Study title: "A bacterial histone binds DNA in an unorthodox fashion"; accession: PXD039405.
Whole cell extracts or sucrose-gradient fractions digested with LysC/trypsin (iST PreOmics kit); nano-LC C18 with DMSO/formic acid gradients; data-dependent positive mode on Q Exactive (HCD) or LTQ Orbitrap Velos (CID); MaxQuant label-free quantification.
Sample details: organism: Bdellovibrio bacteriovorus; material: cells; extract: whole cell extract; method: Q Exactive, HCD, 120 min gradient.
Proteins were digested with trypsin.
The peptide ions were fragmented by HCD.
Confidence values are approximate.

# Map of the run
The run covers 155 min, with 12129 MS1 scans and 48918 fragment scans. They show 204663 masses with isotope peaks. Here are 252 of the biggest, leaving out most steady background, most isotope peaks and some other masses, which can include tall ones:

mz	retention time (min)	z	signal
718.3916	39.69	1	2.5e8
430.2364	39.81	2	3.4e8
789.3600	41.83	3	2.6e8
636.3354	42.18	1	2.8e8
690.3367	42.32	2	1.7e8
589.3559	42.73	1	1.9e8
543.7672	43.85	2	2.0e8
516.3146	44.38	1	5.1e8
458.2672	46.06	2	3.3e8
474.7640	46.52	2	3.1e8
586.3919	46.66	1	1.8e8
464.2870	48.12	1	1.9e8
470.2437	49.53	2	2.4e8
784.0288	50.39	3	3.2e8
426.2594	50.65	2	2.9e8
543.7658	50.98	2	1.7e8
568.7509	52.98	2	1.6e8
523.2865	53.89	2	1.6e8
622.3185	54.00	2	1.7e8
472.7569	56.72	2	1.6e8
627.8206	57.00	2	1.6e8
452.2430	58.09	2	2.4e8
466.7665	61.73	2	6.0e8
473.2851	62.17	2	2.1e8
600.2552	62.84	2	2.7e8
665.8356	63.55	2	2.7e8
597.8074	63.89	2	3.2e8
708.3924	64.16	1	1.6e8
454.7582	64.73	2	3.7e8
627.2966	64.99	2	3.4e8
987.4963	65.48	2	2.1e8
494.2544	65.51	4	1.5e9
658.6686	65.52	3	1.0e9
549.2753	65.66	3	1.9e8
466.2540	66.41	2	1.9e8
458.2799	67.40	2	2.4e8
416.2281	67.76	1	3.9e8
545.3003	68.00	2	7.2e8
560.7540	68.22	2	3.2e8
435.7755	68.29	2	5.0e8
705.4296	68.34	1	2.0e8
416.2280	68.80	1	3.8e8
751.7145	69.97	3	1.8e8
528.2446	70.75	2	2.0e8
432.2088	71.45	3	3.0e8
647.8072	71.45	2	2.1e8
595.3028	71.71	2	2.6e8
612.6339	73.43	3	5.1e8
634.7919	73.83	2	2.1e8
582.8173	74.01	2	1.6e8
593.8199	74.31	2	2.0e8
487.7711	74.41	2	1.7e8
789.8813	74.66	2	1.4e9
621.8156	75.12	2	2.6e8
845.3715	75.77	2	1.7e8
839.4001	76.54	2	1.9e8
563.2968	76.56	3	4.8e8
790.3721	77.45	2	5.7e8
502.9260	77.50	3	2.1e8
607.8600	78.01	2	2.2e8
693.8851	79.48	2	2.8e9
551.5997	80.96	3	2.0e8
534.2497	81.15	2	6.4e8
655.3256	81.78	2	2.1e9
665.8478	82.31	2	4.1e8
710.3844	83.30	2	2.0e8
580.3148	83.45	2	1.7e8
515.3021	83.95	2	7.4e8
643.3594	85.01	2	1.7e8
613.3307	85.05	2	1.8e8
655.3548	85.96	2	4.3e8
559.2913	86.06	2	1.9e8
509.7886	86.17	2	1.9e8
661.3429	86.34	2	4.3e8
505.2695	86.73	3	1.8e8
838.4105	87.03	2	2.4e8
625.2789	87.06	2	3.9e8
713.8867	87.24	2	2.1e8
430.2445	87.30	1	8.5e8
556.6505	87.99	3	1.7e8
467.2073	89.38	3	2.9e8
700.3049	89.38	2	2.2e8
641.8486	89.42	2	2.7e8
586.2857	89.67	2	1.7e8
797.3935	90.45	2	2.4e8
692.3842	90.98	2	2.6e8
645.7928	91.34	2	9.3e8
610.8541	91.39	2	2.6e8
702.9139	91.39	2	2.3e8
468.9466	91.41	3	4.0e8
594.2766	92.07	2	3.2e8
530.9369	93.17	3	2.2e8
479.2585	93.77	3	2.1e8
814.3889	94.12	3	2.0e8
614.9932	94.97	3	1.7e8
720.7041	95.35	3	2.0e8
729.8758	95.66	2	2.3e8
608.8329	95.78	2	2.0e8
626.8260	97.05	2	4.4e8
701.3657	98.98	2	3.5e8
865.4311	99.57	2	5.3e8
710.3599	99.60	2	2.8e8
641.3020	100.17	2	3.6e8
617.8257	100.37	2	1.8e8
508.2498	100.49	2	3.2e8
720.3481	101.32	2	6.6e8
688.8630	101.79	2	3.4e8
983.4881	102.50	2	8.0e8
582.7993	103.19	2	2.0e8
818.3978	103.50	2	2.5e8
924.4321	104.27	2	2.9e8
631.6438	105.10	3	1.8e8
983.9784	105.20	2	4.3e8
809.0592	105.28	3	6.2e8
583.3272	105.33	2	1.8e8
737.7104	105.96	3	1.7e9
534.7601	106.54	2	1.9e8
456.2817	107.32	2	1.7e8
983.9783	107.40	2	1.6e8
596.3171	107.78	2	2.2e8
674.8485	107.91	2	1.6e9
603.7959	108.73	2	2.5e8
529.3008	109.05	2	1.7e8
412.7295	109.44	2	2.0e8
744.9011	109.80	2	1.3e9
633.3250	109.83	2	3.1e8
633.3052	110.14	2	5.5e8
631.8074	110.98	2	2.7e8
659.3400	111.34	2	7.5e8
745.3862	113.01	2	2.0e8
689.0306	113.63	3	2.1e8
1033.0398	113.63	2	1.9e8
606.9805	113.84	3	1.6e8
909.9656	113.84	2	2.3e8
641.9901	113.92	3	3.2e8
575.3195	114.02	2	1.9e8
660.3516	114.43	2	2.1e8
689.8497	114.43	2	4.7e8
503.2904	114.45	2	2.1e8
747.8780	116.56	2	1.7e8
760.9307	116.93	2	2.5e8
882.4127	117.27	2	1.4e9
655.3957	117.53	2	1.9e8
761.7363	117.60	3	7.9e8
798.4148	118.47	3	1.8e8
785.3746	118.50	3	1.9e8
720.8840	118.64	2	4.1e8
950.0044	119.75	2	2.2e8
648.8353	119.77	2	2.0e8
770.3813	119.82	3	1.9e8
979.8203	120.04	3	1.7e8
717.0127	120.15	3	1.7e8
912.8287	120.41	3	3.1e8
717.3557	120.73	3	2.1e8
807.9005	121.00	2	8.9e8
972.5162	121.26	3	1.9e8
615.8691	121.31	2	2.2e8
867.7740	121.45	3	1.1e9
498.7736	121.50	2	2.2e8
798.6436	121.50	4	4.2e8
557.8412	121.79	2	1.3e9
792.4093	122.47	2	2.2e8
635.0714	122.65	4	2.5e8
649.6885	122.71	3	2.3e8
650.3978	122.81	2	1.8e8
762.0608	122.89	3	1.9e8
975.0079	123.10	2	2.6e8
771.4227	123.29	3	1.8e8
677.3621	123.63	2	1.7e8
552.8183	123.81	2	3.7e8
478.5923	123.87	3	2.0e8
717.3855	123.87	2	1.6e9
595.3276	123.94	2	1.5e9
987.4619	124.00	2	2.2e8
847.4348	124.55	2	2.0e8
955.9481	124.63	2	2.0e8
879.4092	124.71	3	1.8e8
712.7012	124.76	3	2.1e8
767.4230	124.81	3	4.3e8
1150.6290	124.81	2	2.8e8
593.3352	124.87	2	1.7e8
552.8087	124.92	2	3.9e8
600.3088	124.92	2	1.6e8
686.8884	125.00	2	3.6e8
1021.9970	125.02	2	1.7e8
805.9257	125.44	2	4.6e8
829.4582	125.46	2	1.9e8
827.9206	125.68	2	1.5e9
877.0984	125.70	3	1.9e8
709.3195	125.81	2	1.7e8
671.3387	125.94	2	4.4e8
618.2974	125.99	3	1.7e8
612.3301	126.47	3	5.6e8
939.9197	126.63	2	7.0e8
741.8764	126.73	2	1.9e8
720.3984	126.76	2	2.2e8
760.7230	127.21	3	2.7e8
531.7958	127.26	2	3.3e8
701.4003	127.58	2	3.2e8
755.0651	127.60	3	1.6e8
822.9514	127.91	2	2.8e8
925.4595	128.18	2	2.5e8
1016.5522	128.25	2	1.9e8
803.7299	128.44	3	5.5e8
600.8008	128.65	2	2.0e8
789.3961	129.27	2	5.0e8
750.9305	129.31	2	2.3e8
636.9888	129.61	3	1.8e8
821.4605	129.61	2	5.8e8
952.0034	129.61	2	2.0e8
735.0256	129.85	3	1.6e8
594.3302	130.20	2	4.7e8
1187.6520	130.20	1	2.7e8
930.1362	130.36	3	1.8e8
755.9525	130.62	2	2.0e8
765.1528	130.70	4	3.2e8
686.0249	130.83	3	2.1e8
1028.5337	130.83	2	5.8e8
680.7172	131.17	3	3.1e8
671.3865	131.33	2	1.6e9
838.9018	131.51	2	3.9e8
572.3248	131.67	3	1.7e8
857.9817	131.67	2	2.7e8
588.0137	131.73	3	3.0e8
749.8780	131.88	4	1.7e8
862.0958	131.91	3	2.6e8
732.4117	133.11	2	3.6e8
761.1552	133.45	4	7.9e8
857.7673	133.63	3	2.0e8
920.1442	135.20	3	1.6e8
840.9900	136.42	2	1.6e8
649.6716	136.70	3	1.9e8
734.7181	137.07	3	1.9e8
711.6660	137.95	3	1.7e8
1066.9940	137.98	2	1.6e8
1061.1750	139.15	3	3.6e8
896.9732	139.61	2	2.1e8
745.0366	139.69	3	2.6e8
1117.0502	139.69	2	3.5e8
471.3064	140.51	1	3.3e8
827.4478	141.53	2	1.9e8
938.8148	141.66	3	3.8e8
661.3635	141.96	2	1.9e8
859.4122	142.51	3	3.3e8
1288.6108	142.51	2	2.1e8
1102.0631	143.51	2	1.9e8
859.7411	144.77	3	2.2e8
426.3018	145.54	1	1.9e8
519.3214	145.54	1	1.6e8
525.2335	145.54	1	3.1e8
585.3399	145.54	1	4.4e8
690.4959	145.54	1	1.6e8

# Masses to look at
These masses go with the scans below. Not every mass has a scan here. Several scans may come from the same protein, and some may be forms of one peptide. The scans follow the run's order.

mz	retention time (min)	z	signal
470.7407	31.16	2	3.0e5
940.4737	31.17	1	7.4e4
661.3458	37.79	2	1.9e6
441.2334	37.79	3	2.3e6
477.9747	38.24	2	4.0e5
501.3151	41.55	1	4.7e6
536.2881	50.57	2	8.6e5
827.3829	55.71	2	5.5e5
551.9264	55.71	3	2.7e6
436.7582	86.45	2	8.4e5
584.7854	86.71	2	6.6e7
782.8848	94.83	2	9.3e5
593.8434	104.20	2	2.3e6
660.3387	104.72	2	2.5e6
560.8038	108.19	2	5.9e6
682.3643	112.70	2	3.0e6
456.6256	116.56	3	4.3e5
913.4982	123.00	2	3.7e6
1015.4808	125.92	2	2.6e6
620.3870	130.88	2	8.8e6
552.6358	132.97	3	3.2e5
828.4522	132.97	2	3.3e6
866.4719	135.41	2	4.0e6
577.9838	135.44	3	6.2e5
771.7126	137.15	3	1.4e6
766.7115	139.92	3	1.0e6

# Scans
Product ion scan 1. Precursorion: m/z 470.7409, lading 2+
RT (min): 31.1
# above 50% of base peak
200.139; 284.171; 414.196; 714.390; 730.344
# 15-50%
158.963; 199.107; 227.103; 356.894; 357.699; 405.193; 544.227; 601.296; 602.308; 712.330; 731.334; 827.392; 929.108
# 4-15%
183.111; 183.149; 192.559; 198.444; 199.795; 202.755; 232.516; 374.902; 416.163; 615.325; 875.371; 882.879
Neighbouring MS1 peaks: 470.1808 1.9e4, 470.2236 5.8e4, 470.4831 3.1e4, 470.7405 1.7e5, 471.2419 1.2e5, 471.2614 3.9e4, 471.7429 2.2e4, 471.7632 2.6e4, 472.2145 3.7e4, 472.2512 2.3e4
Best candidate: LPETTDHK [very high, 98%]
Assigned peaks: 284.17 (y2); 601.30 (y5); 730.34 (y6); 827.39 (y7); 414.20 (y7^2); 712.33 (y6-H2O); 405.19 (y7-H2O^2); 183.15 (a2); 199.11 (internal PE-CO); 227.10 (internal PE); 544.23 (internal PETTD)

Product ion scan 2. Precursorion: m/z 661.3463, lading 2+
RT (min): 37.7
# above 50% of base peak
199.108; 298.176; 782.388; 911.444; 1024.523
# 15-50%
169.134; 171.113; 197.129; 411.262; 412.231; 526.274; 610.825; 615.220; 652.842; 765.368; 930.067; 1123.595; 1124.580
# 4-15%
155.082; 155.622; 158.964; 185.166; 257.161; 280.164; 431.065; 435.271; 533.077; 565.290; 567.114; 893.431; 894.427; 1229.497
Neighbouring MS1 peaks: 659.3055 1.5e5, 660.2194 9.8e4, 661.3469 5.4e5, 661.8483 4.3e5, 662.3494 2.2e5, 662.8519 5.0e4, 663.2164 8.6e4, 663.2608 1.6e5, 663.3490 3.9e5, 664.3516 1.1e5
Best candidate: TPVLEGQANHQK [very high, 99%]
Assigned peaks: 412.23 (y3); 526.27 (y4); 782.39 (y7); 911.44 (y8); 1024.52 (y9); 1123.60 (y10); 610.83 (y11^2); 199.11 (b2); 298.18 (b3); 411.26 (b4); 257.16 (y2-H2O); 765.37 (y7-NH3); 280.16 (b3-H2O); 893.43 (b9-NH3); 171.11 (a2); 652.84 (p-NH3^2); 169.13 (internal PV-CO); 197.13 (internal PV)

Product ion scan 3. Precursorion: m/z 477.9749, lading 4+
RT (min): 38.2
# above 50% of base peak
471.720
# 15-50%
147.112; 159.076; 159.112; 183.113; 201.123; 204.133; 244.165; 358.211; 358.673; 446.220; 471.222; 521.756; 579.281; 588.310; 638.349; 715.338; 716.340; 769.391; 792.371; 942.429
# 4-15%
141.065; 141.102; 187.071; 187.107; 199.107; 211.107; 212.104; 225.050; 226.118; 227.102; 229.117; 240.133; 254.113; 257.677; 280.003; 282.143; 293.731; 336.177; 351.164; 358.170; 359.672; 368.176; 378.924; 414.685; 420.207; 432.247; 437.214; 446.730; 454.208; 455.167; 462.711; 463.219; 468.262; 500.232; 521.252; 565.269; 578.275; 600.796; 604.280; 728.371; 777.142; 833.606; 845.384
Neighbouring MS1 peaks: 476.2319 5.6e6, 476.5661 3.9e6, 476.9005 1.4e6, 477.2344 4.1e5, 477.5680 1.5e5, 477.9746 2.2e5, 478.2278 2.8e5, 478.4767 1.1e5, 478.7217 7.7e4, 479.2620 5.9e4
Best candidate: no reliable match

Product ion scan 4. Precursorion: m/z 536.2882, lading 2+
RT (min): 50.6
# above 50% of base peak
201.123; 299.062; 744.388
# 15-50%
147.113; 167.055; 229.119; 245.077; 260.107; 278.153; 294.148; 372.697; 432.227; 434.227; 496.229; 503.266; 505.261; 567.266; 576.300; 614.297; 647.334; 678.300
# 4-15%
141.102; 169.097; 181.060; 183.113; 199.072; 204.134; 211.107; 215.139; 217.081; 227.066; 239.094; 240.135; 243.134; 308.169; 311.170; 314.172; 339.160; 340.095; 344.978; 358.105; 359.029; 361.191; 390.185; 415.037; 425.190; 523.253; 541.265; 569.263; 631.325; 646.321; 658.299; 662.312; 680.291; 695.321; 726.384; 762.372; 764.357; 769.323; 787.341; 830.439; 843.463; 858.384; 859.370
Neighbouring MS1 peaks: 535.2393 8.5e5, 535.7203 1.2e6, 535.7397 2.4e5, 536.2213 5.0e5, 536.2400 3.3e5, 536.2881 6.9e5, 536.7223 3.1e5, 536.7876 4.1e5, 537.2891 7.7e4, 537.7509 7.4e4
Best candidate: EVVPAAATEGK [very high, 99%]
Assigned peaks: 147.11 (y1); 204.13 (y2); 434.23 (y4); 505.26 (y5); 576.30 (y6); 647.33 (y7); 744.39 (y8); 372.70 (y8^2); 843.46 (y9); 229.12 (b2); 726.38 (y8-H2O); 211.11 (b2-H2O); 201.12 (a2); 240.14 (internal PAA); 311.17 (internal PAAA); 541.27 (internal PAAATE)
Apparently also in the isolation window: EDMQAAM(+15.99)MK [z=2] - 245.08 (b2); 278.15 (y2); 425.19 (y3); 496.23 (y4); 567.27 (y5); 695.32 (y6)

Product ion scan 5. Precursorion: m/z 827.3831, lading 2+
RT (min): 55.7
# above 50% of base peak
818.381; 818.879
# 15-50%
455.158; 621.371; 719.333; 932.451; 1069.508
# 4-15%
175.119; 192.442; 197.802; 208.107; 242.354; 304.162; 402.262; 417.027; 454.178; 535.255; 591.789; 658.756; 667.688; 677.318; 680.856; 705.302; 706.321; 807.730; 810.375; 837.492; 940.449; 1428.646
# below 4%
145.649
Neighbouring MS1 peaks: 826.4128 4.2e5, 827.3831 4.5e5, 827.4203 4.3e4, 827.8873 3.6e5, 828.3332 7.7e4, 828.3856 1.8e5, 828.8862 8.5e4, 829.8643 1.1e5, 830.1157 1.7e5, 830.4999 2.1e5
Best candidate: QPMDIHNVGTQEER [very high, 99%]
Assigned peaks: 175.12 (y1); 304.16 (y2); 719.33 (y6); 932.45 (y8); 1069.51 (y9); 535.26 (y9^2); 591.79 (y10^2); 1428.65 (y12); 706.32 (y12-NH3^2); 208.11 (b2-H2O); 454.18 (b4-H2O); 455.16 (b4-NH3); 705.30 (b6-NH3); 818.38 (p-H2O^2); 818.88 (p-NH3^2)

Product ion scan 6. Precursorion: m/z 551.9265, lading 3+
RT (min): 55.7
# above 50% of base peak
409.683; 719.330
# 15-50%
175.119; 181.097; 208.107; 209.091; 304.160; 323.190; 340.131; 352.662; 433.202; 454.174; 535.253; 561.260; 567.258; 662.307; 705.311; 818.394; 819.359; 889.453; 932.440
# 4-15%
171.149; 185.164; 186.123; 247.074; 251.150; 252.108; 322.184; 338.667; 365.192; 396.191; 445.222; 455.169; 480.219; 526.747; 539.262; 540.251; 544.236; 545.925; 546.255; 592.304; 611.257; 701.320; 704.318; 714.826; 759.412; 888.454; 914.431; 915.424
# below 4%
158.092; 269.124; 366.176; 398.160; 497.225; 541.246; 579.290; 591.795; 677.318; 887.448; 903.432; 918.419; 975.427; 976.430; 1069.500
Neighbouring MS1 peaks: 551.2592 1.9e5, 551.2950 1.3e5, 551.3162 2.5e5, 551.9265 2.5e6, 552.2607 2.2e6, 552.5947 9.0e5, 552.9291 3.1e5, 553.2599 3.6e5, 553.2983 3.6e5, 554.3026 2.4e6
The same neutral mass as scan 5, in a different charge state and at about the same time. The peaks in common include scan 5's y1, y2, y6, y8, y9, y9^2 and y10^2.
Best candidate: QPMDIHNVGTQEER [very high, 99%]
Assigned peaks: 175.12 (y1); 304.16 (y2); 433.20 (y3); 561.26 (y4); 662.31 (y5); 719.33 (y6); 818.39 (y7); 932.44 (y8); 1069.50 (y9); 535.25 (y9^2); 591.80 (y10^2); 714.83 (y12^2); 158.09 (y1-NH3); 544.24 (y4-NH3); 701.32 (y6-H2O); 914.43 (y8-H2O); 915.42 (y8-NH3); 208.11 (b2-H2O); 209.09 (b2-NH3); 340.13 (b3-NH3); 454.17 (b4-H2O); 567.26 (b5-H2O); 704.32 (b6-H2O); 352.66 (b6-H2O^2); 409.68 (b7-H2O^2); 918.42 (b8-NH3); 975.43 (b9-NH3); 545.93 (p-H2O^3); 546.26 (p-NH3^3); 247.07 (internal MD); 251.15 (internal IH); 252.11 (internal HN); 365.19 (internal IHN); 366.18 (internal DIH); 480.22 (internal DIHN); 976.43 (b9-NH3+i)

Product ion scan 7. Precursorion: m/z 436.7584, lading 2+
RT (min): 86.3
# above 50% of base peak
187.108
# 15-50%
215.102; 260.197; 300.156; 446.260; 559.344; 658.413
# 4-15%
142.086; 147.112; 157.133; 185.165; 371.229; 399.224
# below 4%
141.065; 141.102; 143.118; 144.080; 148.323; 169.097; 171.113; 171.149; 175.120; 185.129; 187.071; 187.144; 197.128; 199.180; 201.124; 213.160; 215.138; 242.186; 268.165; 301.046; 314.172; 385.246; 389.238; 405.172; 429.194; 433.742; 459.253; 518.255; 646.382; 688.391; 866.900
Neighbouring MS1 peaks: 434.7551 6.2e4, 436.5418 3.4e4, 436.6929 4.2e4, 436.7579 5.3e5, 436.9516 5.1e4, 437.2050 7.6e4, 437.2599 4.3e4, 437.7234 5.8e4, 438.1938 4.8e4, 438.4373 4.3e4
Best candidate: DVVIGELK [very high, 99%]
Assigned peaks: 147.11 (y1); 260.20 (y2); 389.24 (y3); 446.26 (y4); 559.34 (y5); 658.41 (y6); 215.10 (b2); 314.17 (b3); 242.19 (y2-H2O); 371.23 (y3-H2O); 187.11 (a2); 143.12 (internal IG-CO); 171.11 (internal IG); 185.17 (internal VI-CO); 187.07 (internal GE); 213.16 (internal VI); 300.16 (internal IGE); 399.22 (internal VIGE)

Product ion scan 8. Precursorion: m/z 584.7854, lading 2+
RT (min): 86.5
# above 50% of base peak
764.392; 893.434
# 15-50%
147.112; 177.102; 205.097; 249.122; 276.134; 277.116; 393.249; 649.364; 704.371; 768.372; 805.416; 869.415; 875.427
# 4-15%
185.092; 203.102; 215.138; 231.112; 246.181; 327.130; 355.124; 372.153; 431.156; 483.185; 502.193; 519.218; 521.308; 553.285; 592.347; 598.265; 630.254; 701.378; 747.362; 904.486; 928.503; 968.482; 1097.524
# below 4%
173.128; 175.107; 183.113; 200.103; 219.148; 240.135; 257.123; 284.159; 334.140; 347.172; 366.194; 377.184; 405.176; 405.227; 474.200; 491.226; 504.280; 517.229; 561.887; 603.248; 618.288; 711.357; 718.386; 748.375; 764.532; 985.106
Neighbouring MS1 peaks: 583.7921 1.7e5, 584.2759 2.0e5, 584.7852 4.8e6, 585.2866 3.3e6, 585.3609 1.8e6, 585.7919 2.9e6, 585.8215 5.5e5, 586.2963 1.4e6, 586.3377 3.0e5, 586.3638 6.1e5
Best candidate: no reliable match

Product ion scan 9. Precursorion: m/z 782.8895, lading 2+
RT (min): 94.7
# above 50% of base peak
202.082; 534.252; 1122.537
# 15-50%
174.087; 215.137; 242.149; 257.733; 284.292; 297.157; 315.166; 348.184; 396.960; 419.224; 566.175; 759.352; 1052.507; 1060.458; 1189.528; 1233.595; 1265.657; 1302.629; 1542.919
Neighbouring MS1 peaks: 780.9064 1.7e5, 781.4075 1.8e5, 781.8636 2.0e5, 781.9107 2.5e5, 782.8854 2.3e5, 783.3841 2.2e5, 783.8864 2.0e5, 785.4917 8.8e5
Best candidate: NSLQAEFQLDANSK [high, 90%]
Assigned peaks: 348.18 (y3); 419.22 (y4); 534.25 (y5); 1122.54 (y10); 202.08 (b2); 315.17 (b3); 297.16 (b3-H2O); 174.09 (a2); 242.15 (internal LQ)

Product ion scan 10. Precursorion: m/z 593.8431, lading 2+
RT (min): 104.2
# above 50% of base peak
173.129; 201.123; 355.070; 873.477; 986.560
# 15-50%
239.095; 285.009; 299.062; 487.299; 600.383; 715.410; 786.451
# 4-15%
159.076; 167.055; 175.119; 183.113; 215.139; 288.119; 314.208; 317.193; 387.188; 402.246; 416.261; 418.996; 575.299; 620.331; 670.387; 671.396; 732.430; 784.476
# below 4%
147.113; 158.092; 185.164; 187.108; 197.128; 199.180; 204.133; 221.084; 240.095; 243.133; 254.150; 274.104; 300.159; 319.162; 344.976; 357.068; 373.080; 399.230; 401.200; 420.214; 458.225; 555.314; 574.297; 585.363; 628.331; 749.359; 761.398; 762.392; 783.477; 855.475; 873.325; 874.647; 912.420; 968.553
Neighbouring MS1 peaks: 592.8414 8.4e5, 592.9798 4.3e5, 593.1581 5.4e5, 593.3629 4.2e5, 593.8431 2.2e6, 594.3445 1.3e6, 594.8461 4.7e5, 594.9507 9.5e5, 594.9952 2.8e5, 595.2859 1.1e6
Best candidate: SILSADLAVAAR [very high, 99%]
Assigned peaks: 175.12 (y1); 317.19 (y3); 416.26 (y4); 487.30 (y5); 600.38 (y6); 715.41 (y7); 786.45 (y8); 873.48 (y9); 986.56 (y10); 201.12 (b2); 314.21 (b3); 158.09 (y1-NH3); 855.48 (y9-H2O); 968.55 (y10-H2O); 183.11 (b2-H2O); 173.13 (a2); 274.10 (internal SAD); 387.19 (internal LSAD)
Apparently also in the isolation window: SAEIIGEVLPR [z=2] - 159.08 (b2); 288.12 (b3); 401.20 (b4); 670.39 (y6); 783.48 (y7)

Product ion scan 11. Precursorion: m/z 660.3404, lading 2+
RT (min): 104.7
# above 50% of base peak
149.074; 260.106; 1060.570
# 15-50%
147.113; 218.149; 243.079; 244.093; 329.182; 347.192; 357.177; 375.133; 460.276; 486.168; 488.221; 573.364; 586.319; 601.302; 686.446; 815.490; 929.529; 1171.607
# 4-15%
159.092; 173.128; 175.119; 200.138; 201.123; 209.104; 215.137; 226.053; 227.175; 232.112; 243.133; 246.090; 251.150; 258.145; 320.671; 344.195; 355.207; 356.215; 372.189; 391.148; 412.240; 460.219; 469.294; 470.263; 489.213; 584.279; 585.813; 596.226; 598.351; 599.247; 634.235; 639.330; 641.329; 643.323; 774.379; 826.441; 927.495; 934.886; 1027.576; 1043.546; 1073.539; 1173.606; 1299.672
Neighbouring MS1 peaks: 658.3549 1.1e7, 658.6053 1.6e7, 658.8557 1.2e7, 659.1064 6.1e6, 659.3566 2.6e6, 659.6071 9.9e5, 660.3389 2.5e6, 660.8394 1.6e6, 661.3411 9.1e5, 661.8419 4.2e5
Best candidate: MQMNEIILEAK [very high, 99%]
Assigned peaks: 147.11 (y1); 218.15 (y2); 347.19 (y3); 460.28 (y4); 573.36 (y5); 686.45 (y6); 815.49 (y7); 929.53 (y8); 1060.57 (y9); 260.11 (b2); 391.15 (b3); 634.24 (b5); 200.14 (y2-H2O); 201.12 (y2-NH3); 329.18 (y3-H2O); 1043.55 (y9-NH3); 1171.61 (y10-NH3); 585.81 (y10-H2O^2); 243.08 (b2-NH3); 232.11 (a2); 215.14 (internal EI-CO); 227.18 (internal II); 243.13 (internal EI); 244.09 (internal NE); 246.09 (internal MN); 356.22 (internal EII); 357.18 (internal NEI); 375.13 (internal MNE); 470.26 (internal NEII)

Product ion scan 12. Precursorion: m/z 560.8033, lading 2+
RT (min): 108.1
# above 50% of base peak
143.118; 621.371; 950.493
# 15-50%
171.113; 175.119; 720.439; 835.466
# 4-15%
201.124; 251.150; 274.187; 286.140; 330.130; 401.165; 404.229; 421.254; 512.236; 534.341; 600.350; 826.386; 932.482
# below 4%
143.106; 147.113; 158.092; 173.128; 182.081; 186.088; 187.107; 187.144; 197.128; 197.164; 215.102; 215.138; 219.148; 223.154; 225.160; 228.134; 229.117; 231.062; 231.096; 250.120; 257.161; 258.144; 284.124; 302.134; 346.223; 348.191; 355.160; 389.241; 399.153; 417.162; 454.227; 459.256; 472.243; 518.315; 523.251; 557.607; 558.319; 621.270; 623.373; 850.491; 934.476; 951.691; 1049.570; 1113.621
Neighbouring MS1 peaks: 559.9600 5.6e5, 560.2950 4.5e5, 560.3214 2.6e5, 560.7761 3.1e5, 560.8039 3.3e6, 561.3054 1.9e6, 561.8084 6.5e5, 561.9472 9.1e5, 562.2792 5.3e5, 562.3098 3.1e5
Best candidate: AVDDVSLFVR [very high, 99%]
Assigned peaks: 175.12 (y1); 274.19 (y2); 421.25 (y3); 534.34 (y4); 621.37 (y5); 720.44 (y6); 835.47 (y7); 950.49 (y8); 1049.57 (y9); 171.11 (b2); 286.14 (b3); 401.17 (b4); 158.09 (y1-NH3); 257.16 (y2-NH3); 404.23 (y3-NH3); 932.48 (y8-H2O); 143.12 (a2); 258.14 (a3); 173.13 (internal SL-CO); 187.11 (internal VS); 201.12 (internal SL); 215.10 (internal VD); 231.06 (internal DD); 284.12 (internal DVS-H2O); 302.13 (internal DVS); 330.13 (internal VDD); 348.19 (internal SLF); 417.16 (internal DDVS)

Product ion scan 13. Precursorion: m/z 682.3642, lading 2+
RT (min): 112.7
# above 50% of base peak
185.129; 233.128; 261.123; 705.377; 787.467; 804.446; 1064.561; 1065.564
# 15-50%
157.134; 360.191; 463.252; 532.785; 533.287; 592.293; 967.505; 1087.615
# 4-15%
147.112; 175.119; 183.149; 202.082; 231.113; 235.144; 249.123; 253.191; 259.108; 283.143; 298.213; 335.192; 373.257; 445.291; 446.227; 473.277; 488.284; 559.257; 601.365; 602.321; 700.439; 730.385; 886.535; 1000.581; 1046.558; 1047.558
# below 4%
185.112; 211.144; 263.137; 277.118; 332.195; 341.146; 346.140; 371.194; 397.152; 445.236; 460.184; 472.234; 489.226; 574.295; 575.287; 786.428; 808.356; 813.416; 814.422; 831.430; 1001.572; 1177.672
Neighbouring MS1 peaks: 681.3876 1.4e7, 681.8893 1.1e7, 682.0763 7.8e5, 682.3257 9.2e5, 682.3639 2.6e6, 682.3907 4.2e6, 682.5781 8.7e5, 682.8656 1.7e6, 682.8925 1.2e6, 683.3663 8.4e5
Best candidate: EFSNVSVIDVVR [very high, 99%]
Assigned peaks: 175.12 (y1); 373.26 (y3); 488.28 (y4); 601.37 (y5); 700.44 (y6); 787.47 (y7); 886.54 (y8); 1000.58 (y9); 1087.62 (y10); 277.12 (b2); 259.11 (b2-H2O); 346.14 (b3-H2O); 460.18 (b4-H2O); 559.26 (b5-H2O); 249.12 (a2)
Apparently also in the isolation window: ALIPYVIEQTSK [z=2] - 147.11 (y1); 185.13 (b2); 298.21 (b3); 335.19 (y3); 463.25 (y4); 592.29 (y5); 705.38 (y6); 804.45 (y7); 967.51 (y8); 1064.56 (y9)

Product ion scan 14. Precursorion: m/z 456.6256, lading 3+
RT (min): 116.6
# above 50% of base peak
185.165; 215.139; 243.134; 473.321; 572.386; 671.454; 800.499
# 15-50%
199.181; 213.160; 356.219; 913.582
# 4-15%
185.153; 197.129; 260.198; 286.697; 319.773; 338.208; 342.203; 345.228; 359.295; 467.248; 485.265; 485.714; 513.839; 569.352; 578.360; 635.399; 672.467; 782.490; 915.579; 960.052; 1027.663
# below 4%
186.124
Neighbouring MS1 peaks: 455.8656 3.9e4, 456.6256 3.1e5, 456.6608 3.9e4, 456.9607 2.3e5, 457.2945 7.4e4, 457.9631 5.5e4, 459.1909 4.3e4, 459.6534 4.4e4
Best candidate: VLELIEVVGLRK [very high, 99%]
Assigned peaks: 473.32 (y4); 572.39 (y5); 286.70 (y5^2); 671.45 (y6); 800.50 (y7); 913.58 (y8); 513.84 (y9^2); 578.36 (y10^2); 213.16 (b2); 342.20 (b3); 782.49 (y7-H2O); 569.35 (y10-H2O^2); 185.17 (a2); 215.14 (internal LE-CO); 243.13 (internal LE); 338.21 (internal LEL-H2O); 356.22 (internal LEL)

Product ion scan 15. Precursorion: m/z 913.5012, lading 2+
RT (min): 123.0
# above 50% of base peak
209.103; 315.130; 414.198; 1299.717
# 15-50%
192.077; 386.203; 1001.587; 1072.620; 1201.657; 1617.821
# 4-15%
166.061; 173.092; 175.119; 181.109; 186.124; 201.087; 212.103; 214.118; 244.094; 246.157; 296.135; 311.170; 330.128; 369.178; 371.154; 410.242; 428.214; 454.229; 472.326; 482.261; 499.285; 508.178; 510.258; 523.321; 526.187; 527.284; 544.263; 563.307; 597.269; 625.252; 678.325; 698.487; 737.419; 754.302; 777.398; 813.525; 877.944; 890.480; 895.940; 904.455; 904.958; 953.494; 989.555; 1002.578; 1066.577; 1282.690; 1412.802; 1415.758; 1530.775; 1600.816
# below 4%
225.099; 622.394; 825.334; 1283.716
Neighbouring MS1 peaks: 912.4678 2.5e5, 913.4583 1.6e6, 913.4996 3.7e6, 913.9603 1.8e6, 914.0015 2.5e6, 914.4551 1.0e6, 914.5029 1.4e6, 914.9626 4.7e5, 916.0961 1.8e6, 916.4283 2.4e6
Best candidate: AENVIPNVVIVDSEISK [very high, 99%]
Assigned peaks: 563.31 (y5); 678.33 (y6); 777.40 (y7); 890.48 (y8); 989.56 (y9); 1299.72 (y12); 1412.80 (y13); 201.09 (b2); 315.13 (b3); 414.20 (b4); 527.28 (b5); 1282.69 (y12-NH3); 510.26 (b5-NH3); 173.09 (a2); 386.20 (a4); 499.29 (a5); 311.17 (internal PNV); 410.24 (internal PNVV); 523.32 (internal PNVVI); 622.39 (internal PNVVIV)
Apparently also in the isolation window: AHSDDVEAGMDLILIAR [z=2] - 175.12 (y1); 209.10 (b2); 246.16 (y2); 296.14 (b3); 472.33 (y4); 526.19 (b5); 754.30 (b7); 825.33 (b8); 1001.59 (y9); 1072.62 (y10); 1201.66 (y11); 1415.76 (y13); 1530.78 (y14); 1617.82 (y15)

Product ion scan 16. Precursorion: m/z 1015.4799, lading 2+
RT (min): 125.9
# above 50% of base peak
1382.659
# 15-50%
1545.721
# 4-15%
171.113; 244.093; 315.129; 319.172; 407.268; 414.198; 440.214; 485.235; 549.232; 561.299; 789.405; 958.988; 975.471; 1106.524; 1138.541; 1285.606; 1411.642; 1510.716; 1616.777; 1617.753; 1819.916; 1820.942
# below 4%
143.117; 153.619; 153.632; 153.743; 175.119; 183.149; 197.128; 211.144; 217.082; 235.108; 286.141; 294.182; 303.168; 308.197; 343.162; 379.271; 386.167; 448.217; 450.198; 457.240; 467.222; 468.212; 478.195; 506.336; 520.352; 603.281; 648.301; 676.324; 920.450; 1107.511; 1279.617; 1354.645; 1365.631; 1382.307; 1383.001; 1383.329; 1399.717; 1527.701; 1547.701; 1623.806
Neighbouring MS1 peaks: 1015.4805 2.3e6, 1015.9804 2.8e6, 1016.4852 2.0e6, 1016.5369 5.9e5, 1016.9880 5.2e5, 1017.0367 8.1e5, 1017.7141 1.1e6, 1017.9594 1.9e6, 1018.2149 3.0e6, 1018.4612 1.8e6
Best candidate: AVDQAYPFYGELDLESGR [very high, 99%]
Assigned peaks: 175.12 (y1); 319.17 (y3); 448.22 (y4); 561.30 (y5); 676.32 (y6); 789.41 (y7); 975.47 (y9); 1138.54 (y10); 1285.61 (y11); 1382.66 (y12); 1545.72 (y13); 1616.78 (y14); 171.11 (b2); 286.14 (b3); 414.20 (b4); 485.24 (b5); 648.30 (b6); 1354.65 (b12); 1365.63 (y12-NH3); 1527.70 (y13-H2O); 467.22 (b5-H2O); 468.21 (b5-NH3); 143.12 (a2); 457.24 (a5); 217.08 (internal ES); 235.11 (internal AY); 244.09 (internal DQ); 315.13 (internal DQA); 343.16 (internal VDQ); 478.20 (internal DQAY)
Apparently also in the isolation window: LPPVLVGTFGEESGMQGALK [z=2] - 211.14 (b2); 308.20 (b3); 407.27 (b4); 520.35 (b5); 920.45 (y9); 1510.72 (y15); 1623.81 (y16); 1819.92 (y18)

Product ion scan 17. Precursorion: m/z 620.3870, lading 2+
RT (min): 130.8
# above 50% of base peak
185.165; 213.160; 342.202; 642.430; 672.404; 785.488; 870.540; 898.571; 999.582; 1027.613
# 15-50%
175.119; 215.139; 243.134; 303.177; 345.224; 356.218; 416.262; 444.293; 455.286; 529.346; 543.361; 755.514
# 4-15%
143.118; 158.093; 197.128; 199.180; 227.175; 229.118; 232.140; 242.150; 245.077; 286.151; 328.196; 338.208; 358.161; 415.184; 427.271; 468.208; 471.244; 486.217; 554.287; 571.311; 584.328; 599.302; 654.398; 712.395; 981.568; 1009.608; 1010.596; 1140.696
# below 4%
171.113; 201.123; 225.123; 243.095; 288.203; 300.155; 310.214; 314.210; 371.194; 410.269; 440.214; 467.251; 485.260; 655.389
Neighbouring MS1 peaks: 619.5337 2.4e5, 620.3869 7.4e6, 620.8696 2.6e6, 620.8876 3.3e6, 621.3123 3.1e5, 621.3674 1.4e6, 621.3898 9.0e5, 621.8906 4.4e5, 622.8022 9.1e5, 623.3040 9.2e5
Compared with scan 14, the neutral mass is about 128.10 Da lighter. Shared peaks include that scan's b2 and b3. Moved by the same mass: that scan's y4 to 345.22 (y3 here), y5 to 444.29 (y4 here), y6 to 543.36 (y5 here), y7 to 672.40 (y6 here), y8 to 785.49 (y7 here).
Best candidate: VLELIEVVGLR [very high, 99%]
Assigned peaks: 175.12 (y1); 288.20 (y2); 345.22 (y3); 444.29 (y4); 543.36 (y5); 672.40 (y6); 785.49 (y7); 898.57 (y8); 1027.61 (y9); 1140.70 (y10); 213.16 (b2); 342.20 (b3); 455.29 (b4); 158.09 (y1-NH3); 328.20 (y3-NH3); 427.27 (y4-NH3); 654.40 (y6-H2O); 1009.61 (y9-H2O); 1010.60 (y9-NH3); 185.17 (a2); 314.21 (a3); 143.12 (internal GL-CO); 171.11 (internal GL); 199.18 (internal LI-CO); 201.12 (internal EV-CO); 215.14 (internal LE-CO); 225.12 (internal LE-H2O); 227.18 (internal LI); 229.12 (internal EV); 243.13 (internal LE); 338.21 (internal LEL-H2O); 356.22 (internal LEL); 485.26 (internal ELIE)
Apparently also in the isolation window: AGIEDIILIAGR [z=2] - 232.14 (y2); 242.15 (b3); 303.18 (y3); 371.19 (b4); 416.26 (y4); 486.22 (b5); 529.35 (y5); 599.30 (b6); 642.43 (y6); 755.51 (y7); 870.54 (y8); 999.58 (y9)

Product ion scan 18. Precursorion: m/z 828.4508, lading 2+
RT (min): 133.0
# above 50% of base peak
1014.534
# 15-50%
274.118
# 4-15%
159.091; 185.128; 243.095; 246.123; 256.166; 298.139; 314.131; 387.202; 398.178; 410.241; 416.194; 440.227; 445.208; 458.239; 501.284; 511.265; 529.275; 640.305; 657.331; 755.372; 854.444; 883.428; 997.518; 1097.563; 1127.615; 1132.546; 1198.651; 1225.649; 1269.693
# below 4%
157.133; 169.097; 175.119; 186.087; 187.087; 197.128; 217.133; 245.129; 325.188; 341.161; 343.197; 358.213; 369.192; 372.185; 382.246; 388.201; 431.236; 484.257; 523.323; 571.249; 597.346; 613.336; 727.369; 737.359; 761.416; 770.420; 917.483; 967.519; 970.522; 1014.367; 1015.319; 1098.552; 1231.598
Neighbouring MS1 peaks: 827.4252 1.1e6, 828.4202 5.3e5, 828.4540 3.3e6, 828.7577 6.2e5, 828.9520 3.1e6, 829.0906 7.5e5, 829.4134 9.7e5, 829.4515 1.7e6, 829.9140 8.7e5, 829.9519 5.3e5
Best candidate: SWIAAIPFLPEQQR [very high, 99%]
Assigned peaks: 175.12 (y1); 431.24 (y3); 657.33 (y5); 770.42 (y6); 917.48 (y7); 1014.53 (y8); 1127.62 (y9); 1198.65 (y10); 1269.69 (y11); 274.12 (b2); 387.20 (b3); 458.24 (b4); 529.28 (b5); 640.31 (y5-NH3); 369.19 (b3-H2O); 440.23 (b4-H2O); 511.27 (b5-H2O); 246.12 (a2); 501.28 (a5); 157.13 (internal IA-CO); 185.13 (internal IA); 217.13 (internal PF-CO); 245.13 (internal PF); 256.17 (internal IAA); 358.21 (internal IPF); 159.09 (immonium W)

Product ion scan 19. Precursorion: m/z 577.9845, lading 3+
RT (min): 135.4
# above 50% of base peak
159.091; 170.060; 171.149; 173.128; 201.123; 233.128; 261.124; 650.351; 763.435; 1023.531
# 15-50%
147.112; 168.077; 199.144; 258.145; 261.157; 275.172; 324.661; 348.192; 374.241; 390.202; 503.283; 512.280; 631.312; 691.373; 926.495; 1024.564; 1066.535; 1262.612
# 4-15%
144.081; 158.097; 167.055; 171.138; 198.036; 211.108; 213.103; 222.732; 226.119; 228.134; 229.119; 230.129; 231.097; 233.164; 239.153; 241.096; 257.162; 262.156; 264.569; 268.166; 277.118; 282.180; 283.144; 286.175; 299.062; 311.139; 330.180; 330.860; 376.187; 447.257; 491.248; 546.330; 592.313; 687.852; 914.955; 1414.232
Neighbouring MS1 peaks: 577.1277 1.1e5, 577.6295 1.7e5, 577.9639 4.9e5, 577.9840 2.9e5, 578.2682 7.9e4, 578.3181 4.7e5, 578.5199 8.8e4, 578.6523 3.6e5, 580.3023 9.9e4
Best candidate: VVSLFYPYIFEVQK [very high, 99%]
Assigned peaks: 147.11 (y1); 275.17 (y2); 374.24 (y3); 503.28 (y4); 650.35 (y5); 763.44 (y6); 926.50 (y7); 512.28 (y8^2); 199.14 (b2); 286.18 (b3); 546.33 (b5); 257.16 (y2-H2O); 258.15 (y2-NH3); 268.17 (b3-H2O); 691.37 (b6-H2O); 171.15 (a2); 173.13 (internal SL-CO); 201.12 (internal SL); 211.11 (internal EV-H2O); 228.13 (internal VQ); 229.12 (internal EV); 233.13 (internal YP-CO); 233.16 (internal LF-CO); 261.12 (internal YP); 261.16 (internal LF); 277.12 (internal FE); 283.14 (internal FY-CO); 311.14 (internal FY); 330.18 (internal SLF-H2O); 348.19 (internal SLF); 376.19 (internal FEV); 390.20 (internal IFE); 447.26 (internal VSLF)

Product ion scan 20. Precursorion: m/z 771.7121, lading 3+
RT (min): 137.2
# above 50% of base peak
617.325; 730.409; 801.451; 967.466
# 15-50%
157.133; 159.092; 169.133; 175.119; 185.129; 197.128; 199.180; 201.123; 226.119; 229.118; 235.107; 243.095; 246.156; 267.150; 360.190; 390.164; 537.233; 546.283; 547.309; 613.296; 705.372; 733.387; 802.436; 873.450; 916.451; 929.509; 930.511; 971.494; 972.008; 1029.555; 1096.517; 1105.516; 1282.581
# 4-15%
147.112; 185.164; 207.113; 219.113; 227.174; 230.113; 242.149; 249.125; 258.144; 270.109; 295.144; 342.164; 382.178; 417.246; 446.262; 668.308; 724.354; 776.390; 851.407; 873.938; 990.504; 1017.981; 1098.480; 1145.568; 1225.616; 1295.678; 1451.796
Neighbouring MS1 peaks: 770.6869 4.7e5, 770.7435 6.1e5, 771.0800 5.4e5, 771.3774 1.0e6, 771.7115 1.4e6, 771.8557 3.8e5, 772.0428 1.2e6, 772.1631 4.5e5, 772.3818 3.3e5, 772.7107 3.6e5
Best candidate: IPSLFM(+15.99)FDIQDEQWTGLEK [high, 90%]
Assigned peaks: 147.11 (y1); 446.26 (y4); 547.31 (y5); 733.39 (y6); 990.50 (y8); 1105.52 (y9); 705.37 (b6); 967.47 (b8); 258.14 (y2-H2O); 159.09 (immonium W)
Apparently also in the isolation window: AIYFHSTFEADTQAIAELER [z=3] - 175.12 (y1); 185.13 (b2); 417.25 (y3); 617.33 (y5); 730.41 (y6); 801.45 (y7); 929.51 (y8); 1096.52 (b9); 1282.58 (b11)

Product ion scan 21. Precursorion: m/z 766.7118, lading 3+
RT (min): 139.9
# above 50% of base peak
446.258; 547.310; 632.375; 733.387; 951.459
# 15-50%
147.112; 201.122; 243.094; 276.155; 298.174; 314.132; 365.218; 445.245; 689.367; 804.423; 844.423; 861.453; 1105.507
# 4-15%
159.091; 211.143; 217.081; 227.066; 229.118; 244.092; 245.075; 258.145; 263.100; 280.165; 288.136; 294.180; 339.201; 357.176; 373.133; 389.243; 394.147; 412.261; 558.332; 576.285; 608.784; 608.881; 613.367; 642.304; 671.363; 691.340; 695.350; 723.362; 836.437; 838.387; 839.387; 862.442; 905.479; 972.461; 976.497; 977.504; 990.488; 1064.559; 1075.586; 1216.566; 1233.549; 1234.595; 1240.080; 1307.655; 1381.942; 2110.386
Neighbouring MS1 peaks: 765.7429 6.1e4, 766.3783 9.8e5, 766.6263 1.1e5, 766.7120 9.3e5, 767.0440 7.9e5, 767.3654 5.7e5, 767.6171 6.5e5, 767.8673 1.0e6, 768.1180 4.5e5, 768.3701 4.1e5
Best candidate: IPSLFMFDIQDEQWTGLEK with an M+1 precursor [very high, 99%]
Assigned peaks: 147.11 (y1); 276.16 (y2); 389.24 (y3); 446.26 (y4); 547.31 (y5); 733.39 (y6); 861.45 (y7); 990.49 (y8); 1105.51 (y9); 211.14 (b2); 298.17 (b3); 558.33 (b5); 689.37 (b6); 836.44 (b7); 951.46 (b8); 1064.56 (b9); 1307.66 (b11); 258.15 (y2-H2O); 844.42 (y7-NH3); 972.46 (y8-H2O); 1216.57 (y10-NH3); 608.78 (y10-NH3^2); 280.17 (b3-H2O); 671.36 (b6-H2O); 201.12 (internal SL); 217.08 (internal DE-CO); 227.07 (internal DE-H2O); 229.12 (internal DI); 244.09 (internal QD); 245.08 (internal DE); 263.10 (internal FD); 288.14 (internal WT); 357.18 (internal DIQ); 373.13 (internal QDE); 445.25 (internal PSLF); 576.29 (internal PSLFM); 159.09 (immonium W)

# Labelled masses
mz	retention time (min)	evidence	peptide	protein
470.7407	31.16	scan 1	LPETTDHK	ABC-type transport system, permease component (Q6MQW1)
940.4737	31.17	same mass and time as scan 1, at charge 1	LPETTDHK	ABC-type transport system, permease component (Q6MQW1)
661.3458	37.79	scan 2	TPVLEGQANHQK	appF
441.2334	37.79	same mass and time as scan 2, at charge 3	TPVLEGQANHQK	appF
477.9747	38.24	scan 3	not assigned	-
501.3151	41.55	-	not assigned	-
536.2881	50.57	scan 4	EVVPAAATEGK	ABC-type transport system, permease component (Q6MQW1)
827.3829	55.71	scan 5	QPMDIHNVGTQEER	appF
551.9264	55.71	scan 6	QPMDIHNVGTQEER	appF
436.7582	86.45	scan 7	DVVIGELK	TonB C-terminal domain-containing protein (Q6MJI7)
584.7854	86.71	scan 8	not assigned	-
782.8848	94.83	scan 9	NSLQAEFQLDANSK	ABC-type transport system, permease component (Q6MQW1)
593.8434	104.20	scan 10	SILSADLAVAAR	ABC-type transport system, permease component (Q6MQW1)
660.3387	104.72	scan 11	MQMNEIILEAK	appF
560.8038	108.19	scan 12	AVDDVSLFVR	appF
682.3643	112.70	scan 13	EFSNVSVIDVVR	ABC-type transport system, permease component (Q6MQW1)
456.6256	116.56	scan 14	VLELIEVVGLRK	appF
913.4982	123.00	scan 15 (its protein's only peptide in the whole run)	AENVIPNVVIVDSEISK	Cyclic AMP receptor protein,catabolite gene activator (Q6MIU2) (rests on one peptide)
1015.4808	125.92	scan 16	AVDQAYPFYGELDLESGR	ABC-type transport system, permease component (Q6MQW1)
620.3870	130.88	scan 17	VLELIEVVGLR	appF
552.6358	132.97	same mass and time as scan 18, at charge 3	SWIAAIPFLPEQQR	ABC-type transport system, permease component (Q6MQW1)
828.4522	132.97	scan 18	SWIAAIPFLPEQQR	ABC-type transport system, permease component (Q6MQW1)
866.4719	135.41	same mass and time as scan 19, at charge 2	VVSLFYPYIFEVQK	TonB C-terminal domain-containing protein (Q6MJI7)
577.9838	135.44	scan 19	VVSLFYPYIFEVQK	TonB C-terminal domain-containing protein (Q6MJI7)
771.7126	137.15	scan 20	IPSLFM(+15.99)FDIQDEQWTGLEK	ABC-type transport system, permease component (Q6MQW1)
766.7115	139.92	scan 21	IPSLFMFDIQDEQWTGLEK with an M+1 precursor	ABC-type transport system, permease component (Q6MQW1)

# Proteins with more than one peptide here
- Scans 1, 4, 9, 10, 13, 16, 18, 20 and 21: 8 peptides of ABC-type transport system, permease component (Bd0342, Q6MQW1). These scans cover residues 51-62, 75-85, 106-123, 215-222, 495-527, 675-688 and 698-709 of its 849 residues.
- Scans 2, 5, 6, 11, 12, 14 and 17: 6 peptides of Oligopeptide ABC transporter, ATP-binding protein (appF, Q6ML32). These scans cover residues 1-11, 33-42, 120-133, 137-148 and 306-317 of its 329 residues.
- Scans 7 and 19: 2 peptides of TonB C-terminal domain-containing protein (Bd2790, Q6MJI7). These scans cover residues 62-69 and 144-157 of its 161 residues.